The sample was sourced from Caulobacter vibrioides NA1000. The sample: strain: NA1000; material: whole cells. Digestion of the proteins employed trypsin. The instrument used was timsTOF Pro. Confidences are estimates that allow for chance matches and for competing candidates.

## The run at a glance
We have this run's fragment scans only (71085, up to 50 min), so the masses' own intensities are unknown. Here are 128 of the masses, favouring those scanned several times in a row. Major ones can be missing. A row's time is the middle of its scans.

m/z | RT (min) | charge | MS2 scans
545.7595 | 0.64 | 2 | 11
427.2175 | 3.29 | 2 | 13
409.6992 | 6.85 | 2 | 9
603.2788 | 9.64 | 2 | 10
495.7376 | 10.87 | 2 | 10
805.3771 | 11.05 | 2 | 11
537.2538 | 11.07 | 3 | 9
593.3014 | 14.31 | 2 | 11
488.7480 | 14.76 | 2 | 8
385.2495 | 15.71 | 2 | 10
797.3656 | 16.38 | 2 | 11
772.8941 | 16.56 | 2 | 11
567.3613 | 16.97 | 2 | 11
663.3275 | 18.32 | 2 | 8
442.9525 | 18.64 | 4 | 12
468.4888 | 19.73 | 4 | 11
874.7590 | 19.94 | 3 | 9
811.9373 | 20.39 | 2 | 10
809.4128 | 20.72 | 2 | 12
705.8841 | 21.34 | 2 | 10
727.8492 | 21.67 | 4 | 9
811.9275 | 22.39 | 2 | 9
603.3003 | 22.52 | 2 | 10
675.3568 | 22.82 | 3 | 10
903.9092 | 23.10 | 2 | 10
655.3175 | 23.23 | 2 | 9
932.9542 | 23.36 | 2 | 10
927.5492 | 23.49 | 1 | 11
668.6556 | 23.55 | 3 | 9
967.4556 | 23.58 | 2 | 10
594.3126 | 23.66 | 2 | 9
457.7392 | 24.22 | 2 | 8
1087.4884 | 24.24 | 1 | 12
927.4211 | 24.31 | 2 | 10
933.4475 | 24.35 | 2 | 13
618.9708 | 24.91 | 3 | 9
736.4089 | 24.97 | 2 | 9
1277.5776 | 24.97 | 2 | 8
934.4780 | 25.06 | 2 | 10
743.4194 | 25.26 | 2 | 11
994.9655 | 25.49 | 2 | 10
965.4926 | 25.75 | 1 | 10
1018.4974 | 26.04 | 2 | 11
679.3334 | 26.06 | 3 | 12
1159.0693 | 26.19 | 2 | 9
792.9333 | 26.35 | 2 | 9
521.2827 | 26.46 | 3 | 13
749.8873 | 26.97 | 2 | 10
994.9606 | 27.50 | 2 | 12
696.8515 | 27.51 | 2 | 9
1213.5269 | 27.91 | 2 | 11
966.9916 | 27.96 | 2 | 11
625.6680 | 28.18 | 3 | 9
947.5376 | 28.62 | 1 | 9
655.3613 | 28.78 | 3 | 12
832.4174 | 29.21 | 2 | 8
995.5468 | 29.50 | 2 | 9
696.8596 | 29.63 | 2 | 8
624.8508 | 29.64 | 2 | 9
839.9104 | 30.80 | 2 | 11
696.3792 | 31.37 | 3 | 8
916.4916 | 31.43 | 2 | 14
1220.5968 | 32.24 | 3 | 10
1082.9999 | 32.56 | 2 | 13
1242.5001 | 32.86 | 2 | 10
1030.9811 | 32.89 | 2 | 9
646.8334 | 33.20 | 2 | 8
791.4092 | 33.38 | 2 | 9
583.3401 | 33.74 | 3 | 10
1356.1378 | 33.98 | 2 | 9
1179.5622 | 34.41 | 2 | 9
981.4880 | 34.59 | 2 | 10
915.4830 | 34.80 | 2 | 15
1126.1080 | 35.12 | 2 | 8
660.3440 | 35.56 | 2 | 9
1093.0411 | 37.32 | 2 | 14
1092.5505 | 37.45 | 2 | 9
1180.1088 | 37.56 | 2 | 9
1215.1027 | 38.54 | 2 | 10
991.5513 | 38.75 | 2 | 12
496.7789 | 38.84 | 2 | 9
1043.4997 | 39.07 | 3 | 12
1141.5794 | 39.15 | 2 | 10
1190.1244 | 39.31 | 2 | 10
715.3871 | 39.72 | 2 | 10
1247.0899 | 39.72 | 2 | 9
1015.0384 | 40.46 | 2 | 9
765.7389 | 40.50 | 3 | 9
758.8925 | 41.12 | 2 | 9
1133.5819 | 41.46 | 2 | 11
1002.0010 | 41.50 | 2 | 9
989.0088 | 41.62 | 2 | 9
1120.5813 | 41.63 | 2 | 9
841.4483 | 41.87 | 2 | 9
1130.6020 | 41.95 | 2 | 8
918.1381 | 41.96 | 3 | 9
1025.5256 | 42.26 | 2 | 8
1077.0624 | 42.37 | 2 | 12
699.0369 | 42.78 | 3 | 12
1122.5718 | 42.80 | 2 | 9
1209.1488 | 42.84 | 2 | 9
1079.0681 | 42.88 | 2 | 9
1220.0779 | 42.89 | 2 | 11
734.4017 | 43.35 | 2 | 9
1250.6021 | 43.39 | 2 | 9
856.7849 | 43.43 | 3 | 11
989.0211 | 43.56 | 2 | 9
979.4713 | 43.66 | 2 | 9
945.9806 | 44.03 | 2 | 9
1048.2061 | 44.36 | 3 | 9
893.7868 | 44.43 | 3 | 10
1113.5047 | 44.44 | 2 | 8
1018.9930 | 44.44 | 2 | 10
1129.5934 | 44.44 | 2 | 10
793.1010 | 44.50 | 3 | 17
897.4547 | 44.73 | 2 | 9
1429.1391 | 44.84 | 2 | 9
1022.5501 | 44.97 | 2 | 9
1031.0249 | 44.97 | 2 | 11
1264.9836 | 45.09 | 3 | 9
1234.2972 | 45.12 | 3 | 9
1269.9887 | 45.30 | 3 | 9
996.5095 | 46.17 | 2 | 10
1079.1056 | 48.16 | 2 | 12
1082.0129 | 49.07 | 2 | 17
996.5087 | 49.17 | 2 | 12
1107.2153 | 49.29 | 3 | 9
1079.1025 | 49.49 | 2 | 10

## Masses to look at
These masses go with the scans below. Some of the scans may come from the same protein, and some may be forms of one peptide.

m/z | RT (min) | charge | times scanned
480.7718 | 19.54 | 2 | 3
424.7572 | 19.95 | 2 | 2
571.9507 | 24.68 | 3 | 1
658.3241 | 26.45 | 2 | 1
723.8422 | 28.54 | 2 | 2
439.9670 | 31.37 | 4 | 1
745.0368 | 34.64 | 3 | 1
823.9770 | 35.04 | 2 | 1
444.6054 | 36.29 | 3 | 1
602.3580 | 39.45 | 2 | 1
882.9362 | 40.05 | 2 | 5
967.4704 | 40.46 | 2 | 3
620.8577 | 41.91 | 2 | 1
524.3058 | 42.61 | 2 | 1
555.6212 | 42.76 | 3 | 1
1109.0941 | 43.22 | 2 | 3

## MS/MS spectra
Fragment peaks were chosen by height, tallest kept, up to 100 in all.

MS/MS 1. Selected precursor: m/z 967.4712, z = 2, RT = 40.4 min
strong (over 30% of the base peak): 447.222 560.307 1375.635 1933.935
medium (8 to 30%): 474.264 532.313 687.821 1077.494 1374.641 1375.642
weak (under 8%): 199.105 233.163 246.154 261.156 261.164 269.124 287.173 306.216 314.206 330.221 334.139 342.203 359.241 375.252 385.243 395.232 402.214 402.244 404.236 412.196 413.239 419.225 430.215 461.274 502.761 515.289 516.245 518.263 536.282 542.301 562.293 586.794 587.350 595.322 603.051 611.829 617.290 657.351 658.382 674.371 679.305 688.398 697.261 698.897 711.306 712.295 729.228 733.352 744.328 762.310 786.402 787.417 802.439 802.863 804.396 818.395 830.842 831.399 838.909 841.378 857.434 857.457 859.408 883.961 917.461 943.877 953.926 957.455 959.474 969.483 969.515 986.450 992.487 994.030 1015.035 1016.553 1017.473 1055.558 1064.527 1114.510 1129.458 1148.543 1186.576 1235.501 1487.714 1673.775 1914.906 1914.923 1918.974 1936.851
Possible identities:
  LFADLPEAC[Carbamidomethyl]DNTLDIAR 99%
Fragment annotation:
233.163,a2
246.154,y2
261.156,b2
334.139,int(FAD)
342.203,int(LDI)
359.241,y3
413.239,int(LDIA)
419.225,a4
447.222,b4
474.264,y4
532.313,a5
542.301,b5-H2O
560.307,b5
587.350,y5
657.351,b6
679.305,y12-NH3(2+)
687.821,y12(2+)
688.398,y6
786.402,b7
802.439,y7
857.434,b8
917.461,y8
1017.473,b9
1077.494,y9
1148.543,y10
1374.641,y12
1375.642,y12+i
1487.714,y13
1673.775,y15
1933.935,parent

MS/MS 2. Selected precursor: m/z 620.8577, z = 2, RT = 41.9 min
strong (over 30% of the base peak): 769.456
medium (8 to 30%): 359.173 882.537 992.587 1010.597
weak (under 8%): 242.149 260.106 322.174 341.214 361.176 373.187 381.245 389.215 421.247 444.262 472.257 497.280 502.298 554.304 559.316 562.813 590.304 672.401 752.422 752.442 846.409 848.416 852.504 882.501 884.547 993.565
Possible identities:
  VMQLPLGLVDR 99%
Fragment annotation:
242.149,int(QL)
260.106,int(MQ)
359.173,b3
373.187,int(MQL)
389.215,y3
444.262,a4
472.257,b4
502.298,y4
559.316,y5
562.813,y10-NH3(2+)
672.401,y6
752.422,y7-NH3
769.456,y7
852.504,b8
882.537,y8
992.587,y9-H2O
993.565,y9-NH3
1010.597,y9

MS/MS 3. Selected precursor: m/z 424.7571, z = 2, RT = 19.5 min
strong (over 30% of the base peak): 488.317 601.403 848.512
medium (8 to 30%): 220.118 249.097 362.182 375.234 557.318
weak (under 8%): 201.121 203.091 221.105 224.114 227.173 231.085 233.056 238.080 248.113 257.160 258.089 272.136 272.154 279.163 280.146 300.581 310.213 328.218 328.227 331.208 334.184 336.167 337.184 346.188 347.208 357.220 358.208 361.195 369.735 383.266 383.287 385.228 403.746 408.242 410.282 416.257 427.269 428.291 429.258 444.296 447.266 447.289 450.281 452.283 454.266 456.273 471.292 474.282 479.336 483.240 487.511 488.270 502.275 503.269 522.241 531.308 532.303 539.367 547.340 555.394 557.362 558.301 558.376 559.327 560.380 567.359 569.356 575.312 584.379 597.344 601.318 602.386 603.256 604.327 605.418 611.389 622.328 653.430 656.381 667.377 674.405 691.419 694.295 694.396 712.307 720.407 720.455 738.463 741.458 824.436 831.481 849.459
Possible identities:
  RFGITVR 65%
Fragment annotation:
257.160,y2-NH3
279.163,b5-H2O(2+)
357.220,y3-H2O
358.208,y3-NH3
361.195,b3
375.234,y3
456.273,b4-H2O
471.292,y4-NH3
474.282,b4
488.317,y4
557.318,b5-H2O
558.301,b5-NH3
656.381,b6-H2O
674.405,b6
848.512,parent

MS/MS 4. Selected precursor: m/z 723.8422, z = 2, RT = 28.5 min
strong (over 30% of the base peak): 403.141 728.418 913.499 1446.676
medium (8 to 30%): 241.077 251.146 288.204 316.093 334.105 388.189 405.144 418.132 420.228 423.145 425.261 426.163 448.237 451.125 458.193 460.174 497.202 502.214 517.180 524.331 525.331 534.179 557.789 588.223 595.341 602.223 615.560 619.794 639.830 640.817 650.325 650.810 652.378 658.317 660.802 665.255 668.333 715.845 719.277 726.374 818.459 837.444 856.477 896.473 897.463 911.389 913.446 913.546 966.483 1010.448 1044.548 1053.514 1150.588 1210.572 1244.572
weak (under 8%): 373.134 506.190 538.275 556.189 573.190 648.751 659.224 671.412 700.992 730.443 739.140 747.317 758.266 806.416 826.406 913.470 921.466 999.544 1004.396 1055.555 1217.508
Possible identities:
  MSDAEGQGFVHLR 99%
Fragment annotation:
288.204,y2
316.093,b3-H2O
334.105,b3
373.134,int(DAEG)
405.144,b4
420.228,y7-NH3(2+)
425.261,y3
506.190,a5
524.331,y4
534.179,b5
573.190,b6-H2O
658.317,y12(2+)
719.277,b7
728.418,y6
758.266,b8-H2O
856.477,y7
896.473,y8-NH3
913.499,y8
1446.676,parent

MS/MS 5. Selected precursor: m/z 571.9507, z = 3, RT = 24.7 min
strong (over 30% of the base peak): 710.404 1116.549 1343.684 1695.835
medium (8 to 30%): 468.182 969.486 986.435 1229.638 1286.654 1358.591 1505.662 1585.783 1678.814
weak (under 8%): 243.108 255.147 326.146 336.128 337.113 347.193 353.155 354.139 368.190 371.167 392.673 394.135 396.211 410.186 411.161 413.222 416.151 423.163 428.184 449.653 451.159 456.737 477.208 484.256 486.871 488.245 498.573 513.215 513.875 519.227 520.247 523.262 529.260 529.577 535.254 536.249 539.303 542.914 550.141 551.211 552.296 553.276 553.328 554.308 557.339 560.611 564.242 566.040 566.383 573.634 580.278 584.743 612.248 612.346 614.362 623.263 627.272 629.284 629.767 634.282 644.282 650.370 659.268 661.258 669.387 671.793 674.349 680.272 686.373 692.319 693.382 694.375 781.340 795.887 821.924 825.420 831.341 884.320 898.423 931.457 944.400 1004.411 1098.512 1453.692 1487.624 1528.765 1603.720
Possible identities:
  QGGQGGLFGSDPGAGRPR 99%
Fragment annotation:
243.108,b3
255.147,y2-NH3
347.193,y7-NH3(2+)
353.155,b4-H2O
354.139,b4-NH3
371.167,b4
410.186,b5-H2O
411.161,b5-NH3
413.222,y8(2+)
428.184,b5
456.737,y9(2+)
468.182,b6-NH3
539.303,y5-NH3
580.278,b7-H2O
693.382,y7-NH3
710.404,y7
825.420,y8
969.486,y10
986.435,b11-H2O
1116.549,y11
1229.638,y12
1286.654,y13
1343.684,y14
1528.765,y16
1585.783,y17

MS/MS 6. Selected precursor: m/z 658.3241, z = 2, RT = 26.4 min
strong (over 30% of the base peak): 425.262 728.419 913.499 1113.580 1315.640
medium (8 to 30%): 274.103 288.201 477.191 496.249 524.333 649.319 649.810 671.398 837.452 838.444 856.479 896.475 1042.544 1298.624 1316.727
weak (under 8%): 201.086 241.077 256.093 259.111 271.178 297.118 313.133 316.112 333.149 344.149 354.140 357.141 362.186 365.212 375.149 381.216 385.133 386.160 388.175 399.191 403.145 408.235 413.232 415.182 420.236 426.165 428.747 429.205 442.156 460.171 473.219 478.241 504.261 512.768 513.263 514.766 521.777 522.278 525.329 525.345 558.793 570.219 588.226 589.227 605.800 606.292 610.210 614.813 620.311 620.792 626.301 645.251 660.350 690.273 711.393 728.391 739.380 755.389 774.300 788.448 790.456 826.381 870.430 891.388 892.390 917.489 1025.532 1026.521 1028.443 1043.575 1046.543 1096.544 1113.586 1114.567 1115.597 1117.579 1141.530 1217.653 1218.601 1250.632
Compared with scan 4, this peptide measures about 131.04 Da lighter. Shared peaks include that scan's y2, y3, y4, y6, y7 and y8. Moved by the same mass: that scan's b4 to 274.103 (b3 here), b5 to 403.145 (b4 here), b7 to 588.226 (b6 here).
Possible identities:
  SDAEGQGFVHLR 99%
Fragment annotation:
201.086,int(AE)
256.093,b3-H2O
271.178,y2-NH3
274.103,b3
288.201,y2
316.112,int(DAE)
375.149,a4
385.133,b4-H2O
403.145,b4
408.235,y3-NH3
420.236,y7-NH3(2+)
425.262,y3
428.747,y7(2+)
442.156,b5-H2O
460.171,b5
512.768,y9-H2O(2+)
513.263,y9-NH3(2+)
521.777,y9(2+)
524.333,y4
570.219,b6-H2O
588.226,b6
605.800,y11-H2O(2+)
606.292,y11-NH3(2+)
614.813,y11(2+)
645.251,b7
649.319,parent-H2O(2+)
649.810,parent-NH3(2+)
671.398,y5
711.393,y6-NH3
728.419,y6
774.300,b8-H2O
856.479,y7
891.388,b9
896.475,y8-NH3
913.499,y8
1028.443,b10
1042.544,y9
1096.544,y10-NH3
1113.580,y10
1141.530,b11
1315.640,parent
Probably co-isolated: VVAEETAGAIVEK (2+, m/z 658.36): y8 788.448, y9 917.489, y10 1046.543, y11 1117.579

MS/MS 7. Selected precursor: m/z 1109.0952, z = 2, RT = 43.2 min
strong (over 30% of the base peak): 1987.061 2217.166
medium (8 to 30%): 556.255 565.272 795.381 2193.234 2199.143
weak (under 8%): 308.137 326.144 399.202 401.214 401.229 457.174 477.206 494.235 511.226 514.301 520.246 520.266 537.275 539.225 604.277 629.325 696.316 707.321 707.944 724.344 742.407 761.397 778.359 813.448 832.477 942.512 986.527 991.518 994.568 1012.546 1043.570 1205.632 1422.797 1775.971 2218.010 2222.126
Possible identities:
  MVPNNPAAPVTLAQAIDLEPR 90%
Fragment annotation:
326.144,int(PNN)
401.214,y3
494.235,int(PNNPA)
514.301,y4
539.225,b5-NH3
556.255,b5
565.272,int(PNNPAA)
629.325,y5
707.321,b7-NH3
724.344,b7
742.407,y6
778.359,b8-NH3
795.381,b8
813.448,y7
1012.546,y9
1043.570,y20(2+)
1205.632,b12
1422.797,y13
1775.971,y17
1987.061,y19
2217.166,parent

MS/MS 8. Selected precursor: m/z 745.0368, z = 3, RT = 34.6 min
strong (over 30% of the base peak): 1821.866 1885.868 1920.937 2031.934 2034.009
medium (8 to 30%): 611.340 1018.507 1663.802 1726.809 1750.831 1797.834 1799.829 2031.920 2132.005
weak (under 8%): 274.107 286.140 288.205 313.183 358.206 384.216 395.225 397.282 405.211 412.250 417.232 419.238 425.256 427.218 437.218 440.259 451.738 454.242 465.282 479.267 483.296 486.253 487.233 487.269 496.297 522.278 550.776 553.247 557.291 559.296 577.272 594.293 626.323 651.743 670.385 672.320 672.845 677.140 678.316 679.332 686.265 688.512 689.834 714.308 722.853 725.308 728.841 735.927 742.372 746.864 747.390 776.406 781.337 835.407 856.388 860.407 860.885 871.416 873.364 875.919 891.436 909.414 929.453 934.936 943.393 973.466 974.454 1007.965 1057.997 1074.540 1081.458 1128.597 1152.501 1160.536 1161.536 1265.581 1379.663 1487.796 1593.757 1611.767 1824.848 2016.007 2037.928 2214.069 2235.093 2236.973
Possible identities:
  AQIVASADVLIAHAQSC[Carbamidomethyl]HADR 90%
Fragment annotation:
286.140,int(ADV)
313.183,b3
395.225,b4-NH3
397.282,int(VLIA)
412.250,b4
465.282,b5-H2O
483.296,b5
689.834,y12(2+)
873.364,y7
875.919,y16(2+)
1081.458,y9
1152.501,y10
1265.581,y11
1663.802,y15
1750.831,y16
1821.866,y17
1920.937,y18
2016.007,y19-H2O
2034.009,y19
Probably co-isolated: VVFSADRPPSAMTEMDAHLR (3+, m/z 744.03): y2 288.205, y4 496.297, y6 742.372, y14 1611.767, y15 1726.809, y16 1797.834, y18 2031.934

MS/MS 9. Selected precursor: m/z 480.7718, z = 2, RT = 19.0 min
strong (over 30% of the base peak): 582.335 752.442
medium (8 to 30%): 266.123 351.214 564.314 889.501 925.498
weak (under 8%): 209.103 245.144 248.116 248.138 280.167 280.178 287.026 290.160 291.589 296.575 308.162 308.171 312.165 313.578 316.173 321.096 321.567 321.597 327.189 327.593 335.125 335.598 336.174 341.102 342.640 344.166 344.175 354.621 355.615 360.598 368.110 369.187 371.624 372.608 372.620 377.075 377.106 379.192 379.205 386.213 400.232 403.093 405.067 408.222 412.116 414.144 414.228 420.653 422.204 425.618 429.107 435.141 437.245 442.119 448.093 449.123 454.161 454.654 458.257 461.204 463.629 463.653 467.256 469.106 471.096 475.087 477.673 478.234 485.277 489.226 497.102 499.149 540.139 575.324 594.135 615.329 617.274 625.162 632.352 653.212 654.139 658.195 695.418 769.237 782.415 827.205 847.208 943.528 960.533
Possible identities:
  AHGIPVGPGR 99%
Fragment annotation:
209.103,b2
248.116,b3-H2O
266.123,b3
308.171,int(HGI)
312.165,y3-NH3
351.214,a4
369.187,y4-NH3
379.205,b4
386.213,y4
408.222,int(PVGPG)
458.257,b5-H2O
485.277,y5
575.324,b6
582.335,y6
632.352,b7
695.418,y7
752.442,y8
889.501,y9
960.533,parent

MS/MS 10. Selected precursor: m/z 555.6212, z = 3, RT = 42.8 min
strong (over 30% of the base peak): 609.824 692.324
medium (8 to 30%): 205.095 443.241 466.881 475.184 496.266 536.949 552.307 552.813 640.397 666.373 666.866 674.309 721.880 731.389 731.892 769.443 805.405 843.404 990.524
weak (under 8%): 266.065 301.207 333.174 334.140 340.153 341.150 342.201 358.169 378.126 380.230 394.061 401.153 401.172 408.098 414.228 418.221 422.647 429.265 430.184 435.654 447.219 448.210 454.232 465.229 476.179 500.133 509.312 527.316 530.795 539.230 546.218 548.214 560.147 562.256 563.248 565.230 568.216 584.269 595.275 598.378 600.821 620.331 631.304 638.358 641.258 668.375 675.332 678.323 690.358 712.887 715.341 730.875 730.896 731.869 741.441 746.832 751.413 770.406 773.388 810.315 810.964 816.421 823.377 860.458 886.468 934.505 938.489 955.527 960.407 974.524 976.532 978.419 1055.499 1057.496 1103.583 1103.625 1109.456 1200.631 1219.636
Possible identities:
  GFEIDLGKLPFDDAK 99%
Fragment annotation:
205.095,b2
333.174,y3
334.140,b3
342.201,int(IDL)
447.219,b4
448.210,y4
475.184,int(PFDD)
546.218,int(PFDDA)
552.307,y10(2+)
552.813,y10(2+)+i
562.256,b5
595.275,y5
600.821,b11-NH3(2+)
609.824,y11(2+)
666.373,y12(2+)
674.309,y6-H2O
675.332,b6
692.324,y6
715.341,b13-H2O(2+)
721.880,y13-H2O(2+)
730.875,y13(2+)
805.405,y7
860.458,b8
955.527,b9-H2O
990.524,y9
1103.625,y10
1200.631,b11-NH3

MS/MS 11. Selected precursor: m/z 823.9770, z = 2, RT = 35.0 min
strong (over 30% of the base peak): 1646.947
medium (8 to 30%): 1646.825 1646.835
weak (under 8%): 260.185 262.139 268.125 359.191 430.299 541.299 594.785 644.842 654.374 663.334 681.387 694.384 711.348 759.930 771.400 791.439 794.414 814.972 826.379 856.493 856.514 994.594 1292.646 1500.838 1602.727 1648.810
Possible identities:
  KPVDTLHPSLEAVLK 99%
Fragment annotation:
430.299,y4
541.299,b5
644.842,b12(2+)
654.374,b6
694.384,b13(2+)
759.930,y14(2+)
791.439,b7
814.972,parent-H2O(2+)
856.514,y8
1500.838,b14
1646.947,parent

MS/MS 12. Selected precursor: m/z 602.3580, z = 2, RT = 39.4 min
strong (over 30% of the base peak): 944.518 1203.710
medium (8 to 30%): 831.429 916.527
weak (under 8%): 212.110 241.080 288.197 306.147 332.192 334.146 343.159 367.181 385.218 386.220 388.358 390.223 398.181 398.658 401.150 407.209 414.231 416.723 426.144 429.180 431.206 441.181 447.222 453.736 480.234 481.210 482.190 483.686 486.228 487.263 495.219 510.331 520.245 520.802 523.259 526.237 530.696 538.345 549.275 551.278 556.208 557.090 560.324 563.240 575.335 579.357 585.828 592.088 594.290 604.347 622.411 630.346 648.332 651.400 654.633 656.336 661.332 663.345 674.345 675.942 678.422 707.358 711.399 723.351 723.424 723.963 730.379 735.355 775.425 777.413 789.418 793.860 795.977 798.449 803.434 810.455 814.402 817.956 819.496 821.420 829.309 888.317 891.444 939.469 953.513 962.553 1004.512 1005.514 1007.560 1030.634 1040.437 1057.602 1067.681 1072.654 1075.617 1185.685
Possible identities:
  RLDFELGIIK 95%
Fragment annotation:
385.218,b3
447.222,int(FELG)
661.332,b5
803.434,a7
814.402,b7-NH3
819.496,y7
831.429,b7
916.527,a8
944.518,b8
1057.602,b9
1203.710,parent

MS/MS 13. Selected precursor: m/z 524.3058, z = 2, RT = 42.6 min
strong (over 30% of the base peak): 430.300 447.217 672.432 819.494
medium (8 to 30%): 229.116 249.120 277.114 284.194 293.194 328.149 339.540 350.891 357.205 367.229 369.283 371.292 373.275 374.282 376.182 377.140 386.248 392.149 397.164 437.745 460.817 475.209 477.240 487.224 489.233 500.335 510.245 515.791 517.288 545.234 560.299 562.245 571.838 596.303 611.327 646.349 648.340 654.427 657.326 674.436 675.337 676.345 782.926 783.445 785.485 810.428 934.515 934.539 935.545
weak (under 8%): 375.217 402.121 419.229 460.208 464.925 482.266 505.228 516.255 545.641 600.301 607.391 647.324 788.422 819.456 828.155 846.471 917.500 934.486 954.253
Compared with scan 12, the neutral mass is about 156.10 Da lighter. Shared peaks include that scan's y7. Moved by the same mass: scan 12's b3 to 229.116 (b2 here), b5 to 505.228 (b4 here), b7 to 675.337 (b6 here), b8 to 788.422 (b7 here).
Possible identities:
  LDFELGIIK 99%
Fragment annotation:
229.116,b2
284.194,int(LGI)
373.275,y3
376.182,b3
430.300,y4
487.224,b4-H2O
505.228,b4
515.791,parent-NH3(2+)
600.301,b5-H2O
654.427,y6-H2O
657.326,b6-H2O
672.432,y6
675.337,b6
788.422,b7
819.494,y7
917.500,y8-NH3
934.515,y8

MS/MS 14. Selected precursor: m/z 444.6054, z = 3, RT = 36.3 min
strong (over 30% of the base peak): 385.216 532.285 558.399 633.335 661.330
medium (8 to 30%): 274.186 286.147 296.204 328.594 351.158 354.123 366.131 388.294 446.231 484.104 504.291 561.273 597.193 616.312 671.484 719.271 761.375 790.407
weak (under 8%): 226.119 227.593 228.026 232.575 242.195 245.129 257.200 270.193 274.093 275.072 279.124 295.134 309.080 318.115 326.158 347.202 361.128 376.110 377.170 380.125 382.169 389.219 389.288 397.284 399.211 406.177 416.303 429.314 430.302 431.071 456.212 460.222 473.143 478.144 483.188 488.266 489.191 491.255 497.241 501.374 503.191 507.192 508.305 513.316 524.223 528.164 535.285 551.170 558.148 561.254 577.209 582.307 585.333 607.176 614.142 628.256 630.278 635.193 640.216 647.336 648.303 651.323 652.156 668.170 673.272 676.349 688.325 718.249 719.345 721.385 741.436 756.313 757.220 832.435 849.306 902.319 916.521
Possible identities:
  RLDFELGIIKK 99%
Fragment annotation:
242.195,a2
257.200,y2-H2O
270.193,b2
385.216,b3
388.294,y3
397.284,int(LGII)
501.374,y4
504.291,a4
532.285,b4
558.399,y5
633.335,a5
661.330,b5
671.484,y6

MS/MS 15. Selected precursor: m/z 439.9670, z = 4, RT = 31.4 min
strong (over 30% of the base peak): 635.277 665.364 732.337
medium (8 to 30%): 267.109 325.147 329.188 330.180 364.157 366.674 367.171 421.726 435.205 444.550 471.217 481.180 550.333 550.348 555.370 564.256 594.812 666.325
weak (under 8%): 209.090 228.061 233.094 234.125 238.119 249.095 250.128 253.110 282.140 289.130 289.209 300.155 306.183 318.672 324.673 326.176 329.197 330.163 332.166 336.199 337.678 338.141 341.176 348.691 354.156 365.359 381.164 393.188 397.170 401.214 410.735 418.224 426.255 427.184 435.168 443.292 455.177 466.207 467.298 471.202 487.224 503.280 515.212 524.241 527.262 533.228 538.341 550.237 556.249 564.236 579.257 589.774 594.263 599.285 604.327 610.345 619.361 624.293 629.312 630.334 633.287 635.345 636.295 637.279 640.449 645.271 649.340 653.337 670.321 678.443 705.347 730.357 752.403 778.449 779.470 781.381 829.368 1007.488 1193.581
Possible identities:
  VTPEHWFKPAEEMR 99%
Fragment annotation:
289.130,y2-NH3
366.674,y6(2+)
427.184,int(PAEE)
435.205,y3
471.217,int(HWF)
487.224,y11(3+)
564.236,y4
635.277,y5
730.357,y11(2+)
732.337,y6
1007.488,y8
1193.581,y9

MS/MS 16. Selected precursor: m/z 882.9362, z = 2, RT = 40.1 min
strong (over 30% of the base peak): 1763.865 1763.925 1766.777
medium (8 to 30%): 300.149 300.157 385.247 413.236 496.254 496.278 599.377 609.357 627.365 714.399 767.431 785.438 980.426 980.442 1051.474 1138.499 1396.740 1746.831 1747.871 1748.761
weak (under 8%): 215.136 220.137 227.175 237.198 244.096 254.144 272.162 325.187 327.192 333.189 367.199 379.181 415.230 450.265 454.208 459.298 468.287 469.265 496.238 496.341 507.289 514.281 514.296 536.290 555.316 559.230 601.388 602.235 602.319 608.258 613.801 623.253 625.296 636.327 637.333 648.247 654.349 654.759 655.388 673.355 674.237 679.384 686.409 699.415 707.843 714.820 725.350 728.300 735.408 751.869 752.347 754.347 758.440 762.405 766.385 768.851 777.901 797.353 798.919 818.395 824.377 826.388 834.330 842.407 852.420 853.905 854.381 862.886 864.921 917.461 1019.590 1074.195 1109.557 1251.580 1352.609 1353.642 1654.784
Possible identities:
  LEGLTLSAPEEEYWK 99%
Fragment annotation:
215.136,a2
272.162,a3
300.157,b3
333.189,y2
413.236,b4
496.254,y3
496.278,b5-H2O
514.281,b5
599.377,a6
608.258,y4-NH3
609.357,b6-H2O
625.296,y4
627.365,b6
648.247,int(PEEEY)
686.409,a7
714.399,b7
754.347,y5
767.431,b8-H2O
785.438,b8
826.388,y14(2+)
834.330,int(PEEEYW)
980.442,y7
1051.474,y8
1138.499,y9
1251.580,y10
1352.609,y11

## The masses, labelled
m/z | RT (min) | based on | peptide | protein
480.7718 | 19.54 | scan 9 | AHGIPVGPGR | dnaE1
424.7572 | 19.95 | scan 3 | RFGITVR (uncertain) | dnaE1, if the peptide is right
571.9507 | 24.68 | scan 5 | QGGQGGLFGSDPGAGRPR | dnaE1
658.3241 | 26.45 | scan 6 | SDAEGQGFVHLR | dnaE1
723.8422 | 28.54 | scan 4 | MSDAEGQGFVHLR | dnaE1
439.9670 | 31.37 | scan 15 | VTPEHWFKPAEEMR | dnaE1
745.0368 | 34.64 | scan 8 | AQIVASADVLIAHAQSC[Carbamidomethyl]HADR | dnaE1
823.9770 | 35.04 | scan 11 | KPVDTLHPSLEAVLK | dnaE1
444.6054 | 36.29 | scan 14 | RLDFELGIIKK | dnaE1
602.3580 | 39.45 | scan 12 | RLDFELGIIK | dnaE1
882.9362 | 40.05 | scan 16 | LEGLTLSAPEEEYWK | dnaE1
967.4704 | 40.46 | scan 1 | LFADLPEAC[Carbamidomethyl]DNTLDIAR | dnaE1
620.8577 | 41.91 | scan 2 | VMQLPLGLVDR | dnaE1
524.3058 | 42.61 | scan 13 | LDFELGIIK | dnaE1
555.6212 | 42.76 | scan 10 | GFEIDLGKLPFDDAK | dnaE1
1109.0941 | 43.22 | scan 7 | MVPNNPAAPVTLAQAIDLEPR | dnaE1

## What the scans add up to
- Scans 1, 2, 4, 5, 6, 7, 8, 9, 10, 11, 12, 13, 14, 15 and 16: 15 peptides of DNA polymerase III subunit alpha (dnaE1, B8GWS6). These scans cover residues 1-13, 241-254, 256-272, 312-337, 356-365, 451-461, 465-485, 581-595, 657-671 and 888-926 of its 1143 residues. Scan 3 may belong here too.